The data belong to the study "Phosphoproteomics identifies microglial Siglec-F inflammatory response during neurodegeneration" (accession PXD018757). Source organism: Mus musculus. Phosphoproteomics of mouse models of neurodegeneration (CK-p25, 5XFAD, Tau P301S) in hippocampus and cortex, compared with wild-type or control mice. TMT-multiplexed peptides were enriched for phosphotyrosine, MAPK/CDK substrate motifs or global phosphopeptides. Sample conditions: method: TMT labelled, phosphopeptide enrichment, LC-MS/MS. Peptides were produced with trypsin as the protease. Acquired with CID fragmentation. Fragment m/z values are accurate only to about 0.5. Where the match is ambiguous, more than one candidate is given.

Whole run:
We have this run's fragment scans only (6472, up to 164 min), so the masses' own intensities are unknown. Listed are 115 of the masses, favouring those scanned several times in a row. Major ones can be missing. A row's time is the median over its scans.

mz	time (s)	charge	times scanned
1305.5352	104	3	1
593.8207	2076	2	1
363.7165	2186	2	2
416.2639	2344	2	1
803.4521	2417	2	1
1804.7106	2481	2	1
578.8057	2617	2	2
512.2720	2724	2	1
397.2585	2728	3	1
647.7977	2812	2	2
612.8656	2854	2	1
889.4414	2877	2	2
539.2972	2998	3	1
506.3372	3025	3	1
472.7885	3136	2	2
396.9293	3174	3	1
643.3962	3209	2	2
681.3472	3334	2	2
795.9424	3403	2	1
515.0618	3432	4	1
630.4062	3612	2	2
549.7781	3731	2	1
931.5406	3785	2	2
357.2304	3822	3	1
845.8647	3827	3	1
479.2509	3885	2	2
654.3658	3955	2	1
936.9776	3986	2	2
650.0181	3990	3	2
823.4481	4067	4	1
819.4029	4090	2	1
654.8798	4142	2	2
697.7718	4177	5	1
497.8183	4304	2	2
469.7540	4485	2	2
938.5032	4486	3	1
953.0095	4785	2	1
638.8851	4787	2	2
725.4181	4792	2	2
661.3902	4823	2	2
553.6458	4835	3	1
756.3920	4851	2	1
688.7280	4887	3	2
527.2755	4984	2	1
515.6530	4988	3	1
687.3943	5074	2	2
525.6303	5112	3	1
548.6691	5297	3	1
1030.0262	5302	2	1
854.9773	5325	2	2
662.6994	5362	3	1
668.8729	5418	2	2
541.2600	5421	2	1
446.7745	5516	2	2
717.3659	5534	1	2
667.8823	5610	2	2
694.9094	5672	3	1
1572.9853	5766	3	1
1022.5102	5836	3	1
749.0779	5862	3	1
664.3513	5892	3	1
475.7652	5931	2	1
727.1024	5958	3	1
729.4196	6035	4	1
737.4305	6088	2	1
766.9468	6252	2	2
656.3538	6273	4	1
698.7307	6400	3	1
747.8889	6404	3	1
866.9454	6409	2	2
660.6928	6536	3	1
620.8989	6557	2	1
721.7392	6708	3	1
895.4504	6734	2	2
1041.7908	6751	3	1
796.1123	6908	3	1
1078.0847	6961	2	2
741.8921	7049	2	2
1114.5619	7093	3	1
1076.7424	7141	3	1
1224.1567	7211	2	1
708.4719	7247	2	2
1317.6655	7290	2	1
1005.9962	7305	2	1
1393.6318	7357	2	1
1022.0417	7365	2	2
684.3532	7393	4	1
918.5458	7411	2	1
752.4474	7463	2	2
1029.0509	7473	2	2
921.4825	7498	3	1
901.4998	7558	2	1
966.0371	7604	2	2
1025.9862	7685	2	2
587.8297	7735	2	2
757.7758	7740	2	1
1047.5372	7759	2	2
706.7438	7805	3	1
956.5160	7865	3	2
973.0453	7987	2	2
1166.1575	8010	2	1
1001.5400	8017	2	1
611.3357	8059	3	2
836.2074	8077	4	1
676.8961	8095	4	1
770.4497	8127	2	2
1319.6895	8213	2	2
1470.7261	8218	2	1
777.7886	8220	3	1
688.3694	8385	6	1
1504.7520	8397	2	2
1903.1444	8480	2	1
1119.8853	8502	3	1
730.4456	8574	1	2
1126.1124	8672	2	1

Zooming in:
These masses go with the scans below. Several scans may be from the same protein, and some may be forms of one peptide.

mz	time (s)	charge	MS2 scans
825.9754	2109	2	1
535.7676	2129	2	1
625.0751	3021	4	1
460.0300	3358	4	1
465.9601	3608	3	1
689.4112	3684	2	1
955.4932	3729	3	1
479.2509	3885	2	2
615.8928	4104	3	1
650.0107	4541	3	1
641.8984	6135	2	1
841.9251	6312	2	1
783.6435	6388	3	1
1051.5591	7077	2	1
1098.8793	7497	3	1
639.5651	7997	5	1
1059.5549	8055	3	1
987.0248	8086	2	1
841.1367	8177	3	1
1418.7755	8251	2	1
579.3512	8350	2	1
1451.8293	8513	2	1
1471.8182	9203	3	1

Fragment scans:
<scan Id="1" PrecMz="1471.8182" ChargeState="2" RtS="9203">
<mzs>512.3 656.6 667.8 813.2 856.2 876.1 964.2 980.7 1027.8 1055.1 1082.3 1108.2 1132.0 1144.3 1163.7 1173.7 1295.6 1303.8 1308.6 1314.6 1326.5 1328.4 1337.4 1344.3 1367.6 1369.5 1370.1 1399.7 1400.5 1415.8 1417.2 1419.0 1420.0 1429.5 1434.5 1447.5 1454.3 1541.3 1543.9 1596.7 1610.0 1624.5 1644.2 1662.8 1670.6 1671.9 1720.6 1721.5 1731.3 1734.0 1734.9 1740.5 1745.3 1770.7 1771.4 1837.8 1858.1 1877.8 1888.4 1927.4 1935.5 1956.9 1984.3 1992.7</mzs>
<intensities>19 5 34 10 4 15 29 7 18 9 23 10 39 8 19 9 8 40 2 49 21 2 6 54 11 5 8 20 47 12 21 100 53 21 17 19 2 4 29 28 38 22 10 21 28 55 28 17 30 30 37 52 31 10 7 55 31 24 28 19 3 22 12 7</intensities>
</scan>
Peak labels: none
Assignment: no peptide assigned

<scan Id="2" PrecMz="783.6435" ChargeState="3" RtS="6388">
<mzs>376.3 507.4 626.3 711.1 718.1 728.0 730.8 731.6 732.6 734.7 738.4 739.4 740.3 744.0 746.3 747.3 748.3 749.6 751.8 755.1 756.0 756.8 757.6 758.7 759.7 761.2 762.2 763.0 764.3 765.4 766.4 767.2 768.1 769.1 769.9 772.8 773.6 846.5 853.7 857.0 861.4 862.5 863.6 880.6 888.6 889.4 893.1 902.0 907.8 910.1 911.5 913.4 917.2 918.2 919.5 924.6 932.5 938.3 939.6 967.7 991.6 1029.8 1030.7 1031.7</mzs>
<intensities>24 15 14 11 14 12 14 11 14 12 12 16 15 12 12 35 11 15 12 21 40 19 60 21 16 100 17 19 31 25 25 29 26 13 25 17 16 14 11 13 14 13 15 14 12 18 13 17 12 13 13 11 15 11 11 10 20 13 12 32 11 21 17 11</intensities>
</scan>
Peak labels: none
Assignment: unknown

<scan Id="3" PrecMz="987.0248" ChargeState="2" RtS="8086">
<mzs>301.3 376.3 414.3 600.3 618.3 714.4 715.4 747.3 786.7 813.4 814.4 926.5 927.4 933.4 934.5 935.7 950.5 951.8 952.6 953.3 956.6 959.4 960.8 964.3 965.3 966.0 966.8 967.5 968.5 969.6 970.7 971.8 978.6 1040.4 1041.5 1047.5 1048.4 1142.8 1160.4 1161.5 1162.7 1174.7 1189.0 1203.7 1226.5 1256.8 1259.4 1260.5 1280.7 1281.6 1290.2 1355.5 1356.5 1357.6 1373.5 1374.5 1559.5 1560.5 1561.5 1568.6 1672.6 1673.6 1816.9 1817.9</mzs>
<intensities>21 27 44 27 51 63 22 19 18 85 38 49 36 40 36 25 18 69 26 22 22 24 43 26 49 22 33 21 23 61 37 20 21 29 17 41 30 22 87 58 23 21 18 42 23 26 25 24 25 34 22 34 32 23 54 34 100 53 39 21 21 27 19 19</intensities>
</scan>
Peak labels: b2 at 414.3, b3 at 600.3, y5 at 618.3, b4 at 714.4, b4 iso1 at 715.4, y6 at 747.3, b5 at 813.4, b5 iso1 at 814.4, b6 at 926.5, b6 iso1 at 927.4, y7 at 933.4, b7 at 1040.4, b7 iso1 at 1041.5, y8 at 1047.5, y8 iso1 at 1048.4, y9 at 1160.4, y9 iso1 at 1161.5, b8 at 1226.5, b9 at 1355.5, b9 iso1 at 1356.5, y11 at 1373.5, y11 iso1 at 1374.5, y12 at 1559.5, y12 iso1 at 1560.5
Assignment: (+229.16)-AIWNVINWENVTER (prob. 99%)

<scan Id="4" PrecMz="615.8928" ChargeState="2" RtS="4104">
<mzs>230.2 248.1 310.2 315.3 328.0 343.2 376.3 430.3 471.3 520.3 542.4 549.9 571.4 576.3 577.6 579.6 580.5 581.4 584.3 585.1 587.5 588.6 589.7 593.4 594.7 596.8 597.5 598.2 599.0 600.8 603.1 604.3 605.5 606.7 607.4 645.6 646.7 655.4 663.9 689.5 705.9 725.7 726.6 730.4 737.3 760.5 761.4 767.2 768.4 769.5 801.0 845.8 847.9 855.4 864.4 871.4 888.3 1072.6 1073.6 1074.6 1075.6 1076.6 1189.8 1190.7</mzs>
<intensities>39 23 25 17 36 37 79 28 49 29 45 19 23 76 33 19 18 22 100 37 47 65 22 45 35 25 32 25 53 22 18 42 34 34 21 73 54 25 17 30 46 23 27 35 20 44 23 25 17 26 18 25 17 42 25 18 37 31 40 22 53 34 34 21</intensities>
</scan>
Peak labels: a1 at 315.3, b1 at 343.2, y1 at 376.3, b2 at 471.3, b3 at 542.4, y3 at 576.3, b4 at 655.4, y4 at 689.5, b5 at 726.6, y5 at 760.5, y5 iso1 at 761.4, b6 at 855.4, y6-NH3 at 871.4, y6 at 888.3
Assignment: (+229.16)-LQAIAEK(+229.16) (prob. 90%)

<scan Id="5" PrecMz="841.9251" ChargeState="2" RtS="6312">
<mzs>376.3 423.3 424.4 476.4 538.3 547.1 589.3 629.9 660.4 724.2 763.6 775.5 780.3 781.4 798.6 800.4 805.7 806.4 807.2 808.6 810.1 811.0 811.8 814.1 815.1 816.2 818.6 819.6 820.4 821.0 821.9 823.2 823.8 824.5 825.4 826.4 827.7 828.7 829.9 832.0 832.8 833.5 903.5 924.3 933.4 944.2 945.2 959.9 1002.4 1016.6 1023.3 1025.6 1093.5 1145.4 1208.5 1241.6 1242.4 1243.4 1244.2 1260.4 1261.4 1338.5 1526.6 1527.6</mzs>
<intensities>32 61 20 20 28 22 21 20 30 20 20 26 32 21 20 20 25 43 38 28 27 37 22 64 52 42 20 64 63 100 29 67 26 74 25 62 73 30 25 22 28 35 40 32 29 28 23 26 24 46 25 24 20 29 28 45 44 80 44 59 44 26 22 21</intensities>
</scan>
Peak labels: y3 at 423.3, y3 iso1 at 424.4, y4 at 538.3, b3 at 547.1, b4 at 660.4, y6 at 780.3, y6 iso1 at 781.4, precursor-H2O^2+ at 832.8, b6 at 903.5, b7 at 1016.6, y8 at 1023.3, b8 at 1145.4, y11 at 1338.5
Assignment: (+229.16)-DTTINEIEDTFR (prob. 99%)

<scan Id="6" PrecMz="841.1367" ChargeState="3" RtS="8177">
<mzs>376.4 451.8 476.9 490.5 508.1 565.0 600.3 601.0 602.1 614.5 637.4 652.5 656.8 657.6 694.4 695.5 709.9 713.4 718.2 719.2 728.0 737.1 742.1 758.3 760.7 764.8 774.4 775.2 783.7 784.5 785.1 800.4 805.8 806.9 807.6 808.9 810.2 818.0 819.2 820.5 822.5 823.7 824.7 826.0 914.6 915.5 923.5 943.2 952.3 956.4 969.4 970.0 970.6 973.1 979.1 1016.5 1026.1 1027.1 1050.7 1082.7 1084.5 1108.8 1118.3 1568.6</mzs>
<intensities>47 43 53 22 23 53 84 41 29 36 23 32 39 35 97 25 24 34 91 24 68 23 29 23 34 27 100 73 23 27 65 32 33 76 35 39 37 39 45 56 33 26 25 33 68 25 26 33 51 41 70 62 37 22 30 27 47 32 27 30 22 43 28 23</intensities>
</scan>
Peak labels: y1 at 376.4, y2 at 490.5, b4 at 614.5, y3 at 637.4, y4 at 694.4, y4 iso1 at 695.5, b14^2+ at 764.8, y12^2+ at 783.7, b6 at 800.4, y5 at 807.6, b16^2+ at 914.6, b17^2+ at 943.2, b18^2+ at 1016.5, y7 at 1050.7, b9 at 1084.5
Assignment: (+229.16)-LTAVSVGVQGSGWGWLGFNK(+229.16) (prob. 99%)

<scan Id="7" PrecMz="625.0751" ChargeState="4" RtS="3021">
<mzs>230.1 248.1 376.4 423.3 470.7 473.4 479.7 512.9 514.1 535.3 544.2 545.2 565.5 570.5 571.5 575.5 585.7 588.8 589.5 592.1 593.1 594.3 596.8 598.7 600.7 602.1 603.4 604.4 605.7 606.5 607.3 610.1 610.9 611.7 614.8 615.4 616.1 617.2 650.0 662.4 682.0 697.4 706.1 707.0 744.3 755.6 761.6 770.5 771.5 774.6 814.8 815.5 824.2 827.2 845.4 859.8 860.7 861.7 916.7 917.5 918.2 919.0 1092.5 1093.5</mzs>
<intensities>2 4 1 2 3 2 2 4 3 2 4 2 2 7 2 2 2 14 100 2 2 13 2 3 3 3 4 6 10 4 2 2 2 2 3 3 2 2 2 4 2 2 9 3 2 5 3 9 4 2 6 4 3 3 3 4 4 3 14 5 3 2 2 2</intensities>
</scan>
Peak labels: b3 at 544.2, y10^2+ at 570.5, y11^2+ at 605.7, y13^2+ at 706.1, b5 at 744.3, y14^2+ at 770.5, y15^2+ at 827.2, b6 at 845.4
Assignment: (+229.16)-QEGAETLELSADGRPVTTHTR (prob. 98%)

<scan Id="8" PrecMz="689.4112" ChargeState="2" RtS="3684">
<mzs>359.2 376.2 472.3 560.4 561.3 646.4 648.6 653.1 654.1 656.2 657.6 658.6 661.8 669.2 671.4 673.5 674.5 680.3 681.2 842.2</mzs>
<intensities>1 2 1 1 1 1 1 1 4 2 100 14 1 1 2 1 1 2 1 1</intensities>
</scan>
Peak labels: none
Assignment: (+229.16)-EIM(+15.99)IAAQK(+229.16) (prob. 75%)

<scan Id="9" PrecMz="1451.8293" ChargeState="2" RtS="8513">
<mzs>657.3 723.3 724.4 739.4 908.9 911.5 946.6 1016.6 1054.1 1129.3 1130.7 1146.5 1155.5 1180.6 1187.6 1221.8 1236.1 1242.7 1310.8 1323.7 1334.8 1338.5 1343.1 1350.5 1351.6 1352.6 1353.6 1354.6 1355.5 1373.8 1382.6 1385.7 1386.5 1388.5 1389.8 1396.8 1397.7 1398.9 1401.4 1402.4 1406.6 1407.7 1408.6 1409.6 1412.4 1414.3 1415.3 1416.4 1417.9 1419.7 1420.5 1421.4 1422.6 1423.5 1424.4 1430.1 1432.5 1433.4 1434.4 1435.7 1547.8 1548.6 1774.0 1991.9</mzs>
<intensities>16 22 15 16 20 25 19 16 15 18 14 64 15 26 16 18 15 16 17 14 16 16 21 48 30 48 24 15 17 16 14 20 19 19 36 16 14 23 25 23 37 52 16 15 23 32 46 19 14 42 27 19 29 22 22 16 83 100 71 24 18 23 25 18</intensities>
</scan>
Peak labels: b5 at 739.4, b7 at 911.5, y8 at 1016.6, y18^2+ at 1054.1, b9 at 1155.5, y10 at 1242.7, b11 at 1355.5, y11 at 1389.8, y13 at 1547.8, b15 at 1774.0, y17 at 1991.9
Assignment: (+229.16)-LIAVIGDEDTVTGFLLGGIGELNK(+229.16) (prob. 90%)

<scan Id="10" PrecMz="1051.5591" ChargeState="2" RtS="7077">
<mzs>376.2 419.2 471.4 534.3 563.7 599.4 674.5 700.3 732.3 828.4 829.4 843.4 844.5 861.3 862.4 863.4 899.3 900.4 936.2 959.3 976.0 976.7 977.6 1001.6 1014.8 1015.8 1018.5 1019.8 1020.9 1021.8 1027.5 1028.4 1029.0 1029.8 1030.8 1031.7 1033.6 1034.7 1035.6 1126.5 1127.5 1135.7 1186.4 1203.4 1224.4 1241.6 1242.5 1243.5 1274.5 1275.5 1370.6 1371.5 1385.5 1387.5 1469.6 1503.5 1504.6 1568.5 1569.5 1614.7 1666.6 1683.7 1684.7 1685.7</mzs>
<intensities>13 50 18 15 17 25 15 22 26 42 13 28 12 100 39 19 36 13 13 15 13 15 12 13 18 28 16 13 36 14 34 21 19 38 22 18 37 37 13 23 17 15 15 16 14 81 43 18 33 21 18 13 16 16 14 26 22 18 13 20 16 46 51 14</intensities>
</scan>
Peak labels: y3 at 419.2, b2 at 471.4, y4 at 534.3, b3 at 599.4, b4 at 700.3, y6 at 732.3, b5 at 828.4, b5 iso1 at 829.4, y7-H2O at 843.4, y7-H2O iso1 at 844.5, y7 at 861.3, y7 iso1 at 862.4, b6 at 899.3, b6 iso1 at 900.4, y8-NH3 at 959.3, b7 at 1027.5, b7 iso1 at 1028.4, b8 at 1126.5, b8 iso1 at 1127.5, y10 at 1203.4, b9-NH3 at 1224.4, b9 at 1241.6, b9 iso1 at 1242.5, y11 at 1274.5, y11 iso1 at 1275.5, b10 at 1370.6, b10 iso1 at 1371.5, b11 at 1469.6, y13 at 1503.5, y13 iso1 at 1504.6, y14-NH3 at 1614.7, b13 at 1683.7, b13 iso1 at 1684.7
Assignment: (+229.16)-LQQTQAQVDEVVDIMR (prob. 99%)

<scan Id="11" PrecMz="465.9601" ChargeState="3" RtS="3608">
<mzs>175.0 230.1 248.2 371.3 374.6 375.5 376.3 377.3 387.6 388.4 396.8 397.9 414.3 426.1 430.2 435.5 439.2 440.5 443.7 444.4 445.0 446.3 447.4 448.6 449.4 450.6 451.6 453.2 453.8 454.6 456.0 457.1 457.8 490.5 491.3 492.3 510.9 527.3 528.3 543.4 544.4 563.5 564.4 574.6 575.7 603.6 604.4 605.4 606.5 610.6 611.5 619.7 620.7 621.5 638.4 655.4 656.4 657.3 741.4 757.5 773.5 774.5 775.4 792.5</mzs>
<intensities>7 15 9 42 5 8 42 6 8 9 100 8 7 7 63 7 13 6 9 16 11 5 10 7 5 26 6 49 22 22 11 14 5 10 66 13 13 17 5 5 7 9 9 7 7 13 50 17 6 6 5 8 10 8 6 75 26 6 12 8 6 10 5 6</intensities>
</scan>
Peak labels: y4^2+ at 371.3, y1 at 376.3, y1 iso1 at 377.3, b5^2+ at 396.8, b2 at 414.3, b6-H2O^2+ at 444.4, b6^2+ at 453.2, y2 at 491.3, y2 iso1 at 492.3, b7^2+ at 510.9, b3 or y7^2+ at 527.3, y3 at 604.4, y3 iso1 at 605.4, b4-NH3 at 638.4, b4 at 655.4, b4 iso1 at 656.4, y4 at 741.4, b5-H2O at 774.5, b5 at 792.5
Assignment: (+229.16)-IAIQHLDK(+229.16) (prob. 90%)

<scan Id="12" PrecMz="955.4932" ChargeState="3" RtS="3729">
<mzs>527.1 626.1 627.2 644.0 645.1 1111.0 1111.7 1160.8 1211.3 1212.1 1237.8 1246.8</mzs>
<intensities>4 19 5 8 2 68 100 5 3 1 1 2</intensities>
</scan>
Peak labels: b6-H2O at 527.1, b7-H2O at 626.1, b7-H2O iso1 at 627.2, y23^2+ at 1111.0, y24^2+ at 1160.8, y25^2+ at 1211.3, y26^2+ at 1246.8
Assignment: (+42.01)-SATAATVPPAAPAGEGGPPAPPPNLTSNRR (prob. 60%)

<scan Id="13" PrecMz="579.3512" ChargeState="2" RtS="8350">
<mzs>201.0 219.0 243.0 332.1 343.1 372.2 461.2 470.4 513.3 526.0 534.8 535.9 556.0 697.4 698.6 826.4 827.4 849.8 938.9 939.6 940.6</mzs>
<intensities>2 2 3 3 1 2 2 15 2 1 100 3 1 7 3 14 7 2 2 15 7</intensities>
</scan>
Peak labels: y2-H2O at 201.0, y2 at 219.0, y3 at 332.1, b1 at 343.1, a2 at 372.2, y4 at 461.2, b3 at 513.3, b5 at 697.4, b5 iso1 at 698.6, b6 at 826.4, b6 iso1 at 827.4, b7 at 939.6, b7 iso1 at 940.6
Assignment: (+229.16)-LGLALELEA (prob. 99%)

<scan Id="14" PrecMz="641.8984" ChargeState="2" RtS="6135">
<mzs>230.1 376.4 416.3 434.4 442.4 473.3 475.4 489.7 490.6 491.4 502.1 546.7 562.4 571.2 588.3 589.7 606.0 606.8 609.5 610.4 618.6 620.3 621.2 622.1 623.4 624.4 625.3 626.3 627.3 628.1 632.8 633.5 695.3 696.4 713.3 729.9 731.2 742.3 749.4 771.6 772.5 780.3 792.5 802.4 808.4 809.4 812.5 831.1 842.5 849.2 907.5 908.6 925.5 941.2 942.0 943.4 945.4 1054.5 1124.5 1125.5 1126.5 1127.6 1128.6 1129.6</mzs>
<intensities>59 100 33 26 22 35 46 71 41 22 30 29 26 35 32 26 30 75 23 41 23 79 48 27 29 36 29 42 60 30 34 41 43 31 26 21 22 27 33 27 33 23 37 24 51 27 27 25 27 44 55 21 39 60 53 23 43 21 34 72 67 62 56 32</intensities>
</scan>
Peak labels: y1 at 376.4, b2-H2O at 416.3, b2 at 434.4, b3-H2O at 473.3, y2 at 475.4, y3 at 588.3, precursor-H2O^2+ at 632.8, b5 at 695.3, y5 at 792.5, b6 at 808.4, b6 iso1 at 809.4, y6 at 849.2, b7 at 907.5, b7 iso1 at 908.6
Assignment: (+229.16)-GFGFGLVK(+229.16) (prob. 60%)

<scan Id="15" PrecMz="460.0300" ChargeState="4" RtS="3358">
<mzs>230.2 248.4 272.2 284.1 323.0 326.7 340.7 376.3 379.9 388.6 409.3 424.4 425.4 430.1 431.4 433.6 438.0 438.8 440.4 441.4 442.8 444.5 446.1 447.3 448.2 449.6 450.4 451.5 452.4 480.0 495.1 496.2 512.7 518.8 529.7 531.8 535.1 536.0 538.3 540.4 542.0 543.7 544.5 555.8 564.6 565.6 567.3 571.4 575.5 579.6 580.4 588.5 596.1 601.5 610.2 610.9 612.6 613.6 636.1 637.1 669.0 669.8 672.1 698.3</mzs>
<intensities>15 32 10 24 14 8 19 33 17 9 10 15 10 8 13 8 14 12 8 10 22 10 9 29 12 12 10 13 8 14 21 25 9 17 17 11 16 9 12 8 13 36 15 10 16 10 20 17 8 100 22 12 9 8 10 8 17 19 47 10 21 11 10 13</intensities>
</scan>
Peak labels: b5^2+ at 376.3, b6^2+ at 440.4, y6^2+ at 480.0, b2 at 496.2, b8^2+ at 540.4, y7^2+ at 543.7, b3 at 567.3, y8^2+ at 579.6, y9^2+ at 636.1
Assignment: (+229.16)-EHALAQAELLK(+229.16)R (prob. 85%)

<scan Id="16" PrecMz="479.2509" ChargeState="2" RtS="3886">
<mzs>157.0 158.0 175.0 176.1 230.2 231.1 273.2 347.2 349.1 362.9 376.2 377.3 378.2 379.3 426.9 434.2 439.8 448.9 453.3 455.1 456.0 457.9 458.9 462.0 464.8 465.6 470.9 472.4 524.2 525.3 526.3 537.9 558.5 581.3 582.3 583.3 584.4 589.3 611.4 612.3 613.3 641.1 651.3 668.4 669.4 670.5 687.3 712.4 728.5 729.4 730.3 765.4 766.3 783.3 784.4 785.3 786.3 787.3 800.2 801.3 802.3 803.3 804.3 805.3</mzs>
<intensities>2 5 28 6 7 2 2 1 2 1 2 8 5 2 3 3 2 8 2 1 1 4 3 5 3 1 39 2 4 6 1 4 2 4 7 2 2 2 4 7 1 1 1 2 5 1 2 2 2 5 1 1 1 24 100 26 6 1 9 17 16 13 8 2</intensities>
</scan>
Peak labels: none
Assignment: no confident match

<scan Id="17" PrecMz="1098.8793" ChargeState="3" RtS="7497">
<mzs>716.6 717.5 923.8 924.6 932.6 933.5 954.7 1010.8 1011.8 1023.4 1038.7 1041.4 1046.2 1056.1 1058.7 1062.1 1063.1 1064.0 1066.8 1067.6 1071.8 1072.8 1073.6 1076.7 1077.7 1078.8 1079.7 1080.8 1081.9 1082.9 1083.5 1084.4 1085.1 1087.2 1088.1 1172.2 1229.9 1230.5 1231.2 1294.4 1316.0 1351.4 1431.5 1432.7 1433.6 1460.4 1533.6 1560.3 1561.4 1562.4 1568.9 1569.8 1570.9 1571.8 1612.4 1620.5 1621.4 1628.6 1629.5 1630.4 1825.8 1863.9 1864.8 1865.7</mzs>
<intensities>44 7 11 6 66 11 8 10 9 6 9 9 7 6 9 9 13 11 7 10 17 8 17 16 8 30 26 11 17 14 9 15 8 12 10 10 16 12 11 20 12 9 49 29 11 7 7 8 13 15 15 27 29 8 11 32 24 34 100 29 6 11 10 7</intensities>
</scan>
Peak labels: none
Assignment: no reliable match

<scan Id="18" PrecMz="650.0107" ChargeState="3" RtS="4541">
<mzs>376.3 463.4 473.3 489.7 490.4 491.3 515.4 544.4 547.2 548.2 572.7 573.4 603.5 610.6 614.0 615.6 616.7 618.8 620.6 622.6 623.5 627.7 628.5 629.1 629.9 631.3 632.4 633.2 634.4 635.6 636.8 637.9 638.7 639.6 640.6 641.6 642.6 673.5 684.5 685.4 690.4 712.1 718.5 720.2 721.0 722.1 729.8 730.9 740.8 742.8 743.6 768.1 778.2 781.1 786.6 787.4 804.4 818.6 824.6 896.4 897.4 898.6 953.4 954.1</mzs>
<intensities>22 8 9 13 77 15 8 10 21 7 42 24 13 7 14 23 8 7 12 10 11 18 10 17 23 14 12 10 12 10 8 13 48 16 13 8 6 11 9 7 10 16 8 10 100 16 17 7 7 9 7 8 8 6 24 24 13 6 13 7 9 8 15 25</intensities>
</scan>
Peak labels: y1 at 376.3, y2 at 490.4, y2 iso1 at 491.3, b3 at 547.2, b3 iso1 at 548.2, b9^2+ at 572.7, y3 at 603.5, b10^2+ at 629.9, y4 at 690.4, b12-H2O^2+ at 721.0, b12^2+ at 729.8, y5 at 804.4
Assignment: (+229.16)-DAMPSDANLNSINK(+229.16) (prob. 99%)

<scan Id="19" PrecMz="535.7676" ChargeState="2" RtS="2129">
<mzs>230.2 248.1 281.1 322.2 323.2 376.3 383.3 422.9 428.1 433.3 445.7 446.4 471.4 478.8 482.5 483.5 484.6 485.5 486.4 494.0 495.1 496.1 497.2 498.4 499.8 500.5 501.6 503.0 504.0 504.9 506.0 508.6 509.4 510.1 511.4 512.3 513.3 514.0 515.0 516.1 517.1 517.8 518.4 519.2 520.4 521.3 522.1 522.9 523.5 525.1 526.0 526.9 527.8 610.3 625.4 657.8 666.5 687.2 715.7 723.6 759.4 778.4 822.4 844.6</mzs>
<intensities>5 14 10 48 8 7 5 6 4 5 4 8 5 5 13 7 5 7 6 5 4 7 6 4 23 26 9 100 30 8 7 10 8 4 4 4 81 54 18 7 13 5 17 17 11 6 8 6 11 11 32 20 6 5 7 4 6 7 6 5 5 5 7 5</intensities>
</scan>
Peak labels: none
Assignment: no peptide assigned

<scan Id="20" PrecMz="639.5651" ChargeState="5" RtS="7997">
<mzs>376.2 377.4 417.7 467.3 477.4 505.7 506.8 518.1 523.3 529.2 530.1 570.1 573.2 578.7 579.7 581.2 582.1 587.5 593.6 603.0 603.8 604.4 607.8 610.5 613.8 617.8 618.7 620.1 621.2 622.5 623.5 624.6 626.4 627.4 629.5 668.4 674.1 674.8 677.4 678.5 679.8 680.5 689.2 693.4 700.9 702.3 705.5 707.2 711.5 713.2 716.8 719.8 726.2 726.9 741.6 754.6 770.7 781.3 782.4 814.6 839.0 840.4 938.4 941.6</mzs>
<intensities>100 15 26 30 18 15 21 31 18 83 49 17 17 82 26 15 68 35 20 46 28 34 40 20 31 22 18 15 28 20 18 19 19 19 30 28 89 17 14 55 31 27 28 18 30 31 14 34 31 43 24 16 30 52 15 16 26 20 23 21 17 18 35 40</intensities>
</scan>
Peak labels: y1 at 376.2, y1 iso1 at 377.4, b3 at 604.4, y11^3+ at 613.8, b10^2+ at 678.5, y14^3+ at 713.2, y10^2+ at 840.4
Assignment: (+229.16)-NLFPENLVQAC(+57.02)FQQIQTVTK(+229.16)K(+229.16) (prob. 99%)

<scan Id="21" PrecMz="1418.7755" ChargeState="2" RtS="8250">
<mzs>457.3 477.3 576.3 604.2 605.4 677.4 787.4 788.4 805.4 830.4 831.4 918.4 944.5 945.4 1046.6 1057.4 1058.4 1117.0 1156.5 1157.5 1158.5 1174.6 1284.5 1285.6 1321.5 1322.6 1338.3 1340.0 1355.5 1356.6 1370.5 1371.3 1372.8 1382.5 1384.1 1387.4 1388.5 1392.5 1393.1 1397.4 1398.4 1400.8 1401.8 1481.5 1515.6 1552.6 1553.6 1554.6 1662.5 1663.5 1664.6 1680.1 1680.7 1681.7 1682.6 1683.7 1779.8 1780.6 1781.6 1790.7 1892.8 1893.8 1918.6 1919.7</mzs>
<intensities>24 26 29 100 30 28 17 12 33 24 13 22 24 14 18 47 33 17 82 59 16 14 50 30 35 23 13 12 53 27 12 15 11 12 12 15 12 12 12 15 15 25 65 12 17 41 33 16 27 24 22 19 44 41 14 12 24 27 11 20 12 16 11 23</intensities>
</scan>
Peak labels: b2 at 457.3, y2 at 477.3, y3 at 576.3, b3 at 604.2, b3 iso1 at 605.4, y4 at 677.4, y5-H2O at 787.4, y5 at 805.4, b5 at 830.4, b5 iso1 at 831.4, y6 at 918.4, b6 at 944.5, b6 iso1 at 945.4, y7 at 1046.6, b7 at 1057.4, b7 iso1 at 1058.4, y17^2+ at 1117.0, b8 at 1156.5, b8 iso1 at 1157.5, y8 at 1174.6, b9 at 1284.5, b9 iso1 at 1285.6, y9 at 1321.5, y9 iso1 at 1322.6, b10 at 1355.5, b10 iso1 at 1356.6, y10 at 1481.5, b11 at 1515.6, y11 at 1552.6, y11 iso1 at 1553.6, b12 at 1662.5, b12 iso1 at 1663.5, y12 at 1680.7, y12 iso1 at 1681.7, y13 at 1779.8, y13 iso1 at 1780.6, b13 at 1790.7, y14 at 1892.8, y14 iso1 at 1893.8
Assignment: (+229.16)-NLFPENLVQAC(+57.02)FQQIQTVTK(+229.16) (prob. 99%)

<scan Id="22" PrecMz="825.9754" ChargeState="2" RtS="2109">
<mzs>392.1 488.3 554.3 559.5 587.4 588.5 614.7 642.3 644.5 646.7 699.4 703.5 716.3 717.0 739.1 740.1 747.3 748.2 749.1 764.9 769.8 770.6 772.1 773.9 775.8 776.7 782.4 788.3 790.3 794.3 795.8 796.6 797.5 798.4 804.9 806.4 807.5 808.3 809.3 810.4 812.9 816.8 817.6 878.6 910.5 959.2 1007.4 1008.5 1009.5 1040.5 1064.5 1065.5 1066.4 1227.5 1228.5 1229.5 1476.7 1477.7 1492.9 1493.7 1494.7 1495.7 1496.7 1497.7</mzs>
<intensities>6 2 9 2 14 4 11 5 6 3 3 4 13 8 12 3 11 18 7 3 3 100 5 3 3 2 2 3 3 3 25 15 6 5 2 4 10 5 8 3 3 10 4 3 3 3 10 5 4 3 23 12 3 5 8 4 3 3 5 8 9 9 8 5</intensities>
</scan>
Peak labels: y6 at 488.3, a1 at 559.5, b1 at 587.4, b1 iso1 at 588.5, y8 at 642.3, b2 at 644.5, y9 at 699.4, b14^2+ at 739.1, a4 at 770.6, precursor-H2O^2+ at 816.8, b5-NH3 at 878.6, y12 at 910.5, y13 at 1007.4, y13 iso1 at 1008.5, y14 at 1064.5, y14 iso1 at 1065.5, b14 at 1476.7, b14 iso1 at 1477.7
Assignment: (+229.16)-K(+229.16)GPGPGGPGGAGGAR (prob. 99%)

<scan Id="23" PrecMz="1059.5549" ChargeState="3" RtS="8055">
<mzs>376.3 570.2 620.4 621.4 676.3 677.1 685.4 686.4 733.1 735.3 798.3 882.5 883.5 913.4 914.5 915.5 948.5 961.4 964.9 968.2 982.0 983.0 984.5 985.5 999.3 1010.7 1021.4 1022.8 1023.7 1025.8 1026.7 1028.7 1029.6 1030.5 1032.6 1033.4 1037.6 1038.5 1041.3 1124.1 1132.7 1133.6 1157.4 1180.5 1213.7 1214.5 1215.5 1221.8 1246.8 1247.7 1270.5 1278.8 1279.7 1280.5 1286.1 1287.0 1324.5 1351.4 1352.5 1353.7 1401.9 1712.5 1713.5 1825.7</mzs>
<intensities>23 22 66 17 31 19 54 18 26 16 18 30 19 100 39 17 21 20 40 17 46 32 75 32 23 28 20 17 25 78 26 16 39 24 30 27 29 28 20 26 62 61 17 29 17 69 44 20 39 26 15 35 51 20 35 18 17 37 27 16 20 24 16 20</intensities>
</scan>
Peak labels: y1 at 376.3, b3 at 570.2, y3 at 620.4, y3 iso1 at 621.4, y9^2+ at 676.3, b4 at 685.4, b4 iso1 at 686.4, y10^2+ at 733.1, y4 at 735.3, b5 at 798.3, y5 at 882.5, y5 iso1 at 883.5, b6 or b15^2+ at 913.4, y14^2+ at 948.5, b16^2+ at 982.0, b7 at 984.5, b7 iso1 at 985.5, y15^2+ at 999.3, b17^2+ at 1010.7, y6 at 1029.6, y6 iso1 at 1030.5, y18^2+ at 1132.7, y7 at 1157.4, b9 at 1180.5, y8 at 1214.5, y8 iso1 at 1215.5, b20^2+ at 1221.8, y20^2+ at 1246.8, b21^2+ at 1278.8, y9 at 1351.4, y9 iso1 at 1352.5
Assignment: (+229.16)-NLLDIDAPVTVC(+57.02)GDIHGQFFDLMK(+229.16) (prob. 99%)

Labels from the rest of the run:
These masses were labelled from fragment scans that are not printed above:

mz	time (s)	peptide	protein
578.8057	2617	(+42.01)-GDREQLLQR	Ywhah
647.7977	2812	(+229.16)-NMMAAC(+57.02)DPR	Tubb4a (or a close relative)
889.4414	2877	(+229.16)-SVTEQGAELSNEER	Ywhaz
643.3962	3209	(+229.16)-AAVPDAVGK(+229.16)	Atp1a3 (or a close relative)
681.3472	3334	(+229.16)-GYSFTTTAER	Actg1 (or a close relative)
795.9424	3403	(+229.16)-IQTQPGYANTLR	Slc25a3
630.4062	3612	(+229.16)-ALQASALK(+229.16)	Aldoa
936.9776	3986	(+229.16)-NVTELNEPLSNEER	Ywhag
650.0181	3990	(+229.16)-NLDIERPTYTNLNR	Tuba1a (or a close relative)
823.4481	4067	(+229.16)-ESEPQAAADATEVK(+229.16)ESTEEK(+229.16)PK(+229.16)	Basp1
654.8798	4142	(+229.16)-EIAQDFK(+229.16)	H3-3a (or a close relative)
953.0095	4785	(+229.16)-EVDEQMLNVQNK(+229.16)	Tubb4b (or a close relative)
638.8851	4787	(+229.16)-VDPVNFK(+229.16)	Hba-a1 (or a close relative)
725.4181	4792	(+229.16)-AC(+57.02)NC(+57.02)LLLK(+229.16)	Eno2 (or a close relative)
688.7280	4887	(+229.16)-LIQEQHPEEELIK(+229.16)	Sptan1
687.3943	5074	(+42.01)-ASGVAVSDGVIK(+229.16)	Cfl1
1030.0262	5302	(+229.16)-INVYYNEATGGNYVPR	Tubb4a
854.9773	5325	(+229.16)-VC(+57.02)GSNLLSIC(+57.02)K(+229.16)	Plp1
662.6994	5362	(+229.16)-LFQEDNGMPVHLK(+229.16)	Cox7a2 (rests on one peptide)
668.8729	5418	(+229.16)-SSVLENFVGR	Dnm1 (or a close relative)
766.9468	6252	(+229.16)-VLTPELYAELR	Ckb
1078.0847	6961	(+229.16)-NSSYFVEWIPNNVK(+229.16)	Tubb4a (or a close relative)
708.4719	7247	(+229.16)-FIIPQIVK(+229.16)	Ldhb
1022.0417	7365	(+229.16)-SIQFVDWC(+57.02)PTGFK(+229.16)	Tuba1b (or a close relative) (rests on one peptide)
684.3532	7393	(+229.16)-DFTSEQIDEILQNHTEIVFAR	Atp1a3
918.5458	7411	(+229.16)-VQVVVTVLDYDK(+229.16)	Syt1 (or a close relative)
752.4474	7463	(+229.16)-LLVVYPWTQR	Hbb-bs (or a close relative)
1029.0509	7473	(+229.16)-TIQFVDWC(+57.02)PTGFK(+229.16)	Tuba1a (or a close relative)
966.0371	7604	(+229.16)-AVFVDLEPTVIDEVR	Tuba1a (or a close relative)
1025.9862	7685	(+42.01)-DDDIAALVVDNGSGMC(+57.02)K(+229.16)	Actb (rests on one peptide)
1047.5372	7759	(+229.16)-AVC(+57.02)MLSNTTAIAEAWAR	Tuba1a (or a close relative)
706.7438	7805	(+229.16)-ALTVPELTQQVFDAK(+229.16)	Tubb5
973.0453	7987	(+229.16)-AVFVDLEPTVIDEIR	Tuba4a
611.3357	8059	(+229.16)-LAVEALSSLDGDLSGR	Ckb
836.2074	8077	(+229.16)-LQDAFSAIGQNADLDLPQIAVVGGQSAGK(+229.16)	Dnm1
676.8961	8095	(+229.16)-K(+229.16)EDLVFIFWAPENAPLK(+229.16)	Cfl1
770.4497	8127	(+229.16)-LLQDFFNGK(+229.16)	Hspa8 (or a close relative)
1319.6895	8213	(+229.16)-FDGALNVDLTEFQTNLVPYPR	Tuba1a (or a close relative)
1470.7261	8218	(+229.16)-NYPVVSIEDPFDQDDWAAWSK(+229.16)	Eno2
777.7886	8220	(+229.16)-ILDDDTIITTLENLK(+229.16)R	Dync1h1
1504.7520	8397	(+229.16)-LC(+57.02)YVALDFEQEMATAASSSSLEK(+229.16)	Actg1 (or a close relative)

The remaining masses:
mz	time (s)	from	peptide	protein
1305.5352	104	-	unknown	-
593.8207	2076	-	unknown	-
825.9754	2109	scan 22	(+229.16)-K(+229.16)GPGPGGPGGAGGAR	Nrgn
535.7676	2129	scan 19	unknown	-
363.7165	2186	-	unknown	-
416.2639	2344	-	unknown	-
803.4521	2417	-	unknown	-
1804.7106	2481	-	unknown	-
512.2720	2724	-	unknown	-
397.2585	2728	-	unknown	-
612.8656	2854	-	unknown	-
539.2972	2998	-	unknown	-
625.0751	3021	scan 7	(+229.16)-QEGAETLELSADGRPVTTHTR	Slc17a7
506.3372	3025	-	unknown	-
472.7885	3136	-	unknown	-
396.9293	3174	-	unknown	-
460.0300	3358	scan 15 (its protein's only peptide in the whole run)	(+229.16)-EHALAQAELLK(+229.16)R	Scamp1 (rests on one peptide)
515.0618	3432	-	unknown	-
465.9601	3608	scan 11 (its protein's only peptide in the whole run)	(+229.16)-IAIQHLDK(+229.16)	Cct5 (rests on one peptide)
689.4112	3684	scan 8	(+229.16)-EIM(+15.99)IAAQK(+229.16) (uncertain)	Cox5b, if the peptide is right
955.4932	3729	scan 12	(+42.01)-SATAATVPPAAPAGEGGPPAPPPNLTSNRR (uncertain)	Vamp2, if the peptide is right
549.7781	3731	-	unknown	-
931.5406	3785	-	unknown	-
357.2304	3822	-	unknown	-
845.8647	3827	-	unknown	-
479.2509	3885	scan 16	unknown	-
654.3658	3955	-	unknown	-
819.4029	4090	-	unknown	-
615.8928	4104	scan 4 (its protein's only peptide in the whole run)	(+229.16)-LQAIAEK(+229.16)	Palm (or a close relative) (rests on one peptide)
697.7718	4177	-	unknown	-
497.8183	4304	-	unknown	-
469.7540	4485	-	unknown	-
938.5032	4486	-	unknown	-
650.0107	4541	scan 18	(+229.16)-DAMPSDANLNSINK(+229.16)	Ppp3ca
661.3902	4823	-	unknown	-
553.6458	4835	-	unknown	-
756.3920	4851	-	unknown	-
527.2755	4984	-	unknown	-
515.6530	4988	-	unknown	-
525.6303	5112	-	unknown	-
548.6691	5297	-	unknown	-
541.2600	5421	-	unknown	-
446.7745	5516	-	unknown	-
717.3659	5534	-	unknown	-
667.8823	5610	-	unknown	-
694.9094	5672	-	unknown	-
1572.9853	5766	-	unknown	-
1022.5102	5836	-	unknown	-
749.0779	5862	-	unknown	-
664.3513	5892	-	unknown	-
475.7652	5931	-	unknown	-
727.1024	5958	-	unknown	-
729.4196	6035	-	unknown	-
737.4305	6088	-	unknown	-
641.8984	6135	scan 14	(+229.16)-GFGFGLVK(+229.16) (uncertain)	Vdac2, if the peptide is right
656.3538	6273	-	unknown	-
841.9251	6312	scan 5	(+229.16)-DTTINEIEDTFR	Atp6v1f
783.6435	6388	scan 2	unknown	-
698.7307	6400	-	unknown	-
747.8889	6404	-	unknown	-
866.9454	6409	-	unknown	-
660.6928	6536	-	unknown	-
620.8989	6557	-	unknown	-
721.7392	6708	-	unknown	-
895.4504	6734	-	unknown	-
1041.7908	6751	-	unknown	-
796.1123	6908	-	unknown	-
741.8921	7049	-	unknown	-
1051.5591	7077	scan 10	(+229.16)-LQQTQAQVDEVVDIMR	Vamp2
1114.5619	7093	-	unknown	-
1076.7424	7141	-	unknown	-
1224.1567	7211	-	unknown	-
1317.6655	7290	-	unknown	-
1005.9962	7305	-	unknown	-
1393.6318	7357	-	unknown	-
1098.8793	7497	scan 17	unknown	-
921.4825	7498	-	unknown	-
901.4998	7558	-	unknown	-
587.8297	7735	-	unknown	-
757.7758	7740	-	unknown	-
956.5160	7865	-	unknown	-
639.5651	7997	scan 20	(+229.16)-NLFPENLVQAC(+57.02)FQQIQTVTK(+229.16)K(+229.16)	Slc1a2
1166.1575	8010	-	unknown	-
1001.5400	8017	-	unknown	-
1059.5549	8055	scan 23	(+229.16)-NLLDIDAPVTVC(+57.02)GDIHGQFFDLMK(+229.16)	Ppp3ca
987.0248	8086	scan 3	(+229.16)-AIWNVINWENVTER	Sod2
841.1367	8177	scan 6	(+229.16)-LTAVSVGVQGSGWGWLGFNK(+229.16)	Sod2
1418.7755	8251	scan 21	(+229.16)-NLFPENLVQAC(+57.02)FQQIQTVTK(+229.16)	Slc1a2
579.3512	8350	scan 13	(+229.16)-LGLALELEA	Vdac2
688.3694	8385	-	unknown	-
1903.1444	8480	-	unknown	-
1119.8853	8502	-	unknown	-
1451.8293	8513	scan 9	(+229.16)-LIAVIGDEDTVTGFLLGGIGELNK(+229.16)	Atp6v1f
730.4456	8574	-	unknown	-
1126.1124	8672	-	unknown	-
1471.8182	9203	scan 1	unknown	-

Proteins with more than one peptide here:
- Scans 3 and 6: 2 peptides of Superoxide dismutase [Mn], mitochondrial (Sod2, P09671). These scans cover residues 135-154 and 203-216 of its 222 residues.
- Scans 5 and 9: 2 peptides of V-type proton ATPase subunit F (Atp6v1f, Q9D1K2). These scans cover residues 7-30 and 42-53 of its 119 residues.
- Scans 18 and 23: 2 peptides of Protein phosphatase 3 catalytic subunit alpha (Ppp3ca, P63328). These scans cover residues 77-100 and 488-501 of its 521 residues.
- Scans 20 and 21: 2 peptides of Excitatory amino acid transporter 2 (Slc1a2, P43006). These scans cover residues 174-194 of its 572 residues.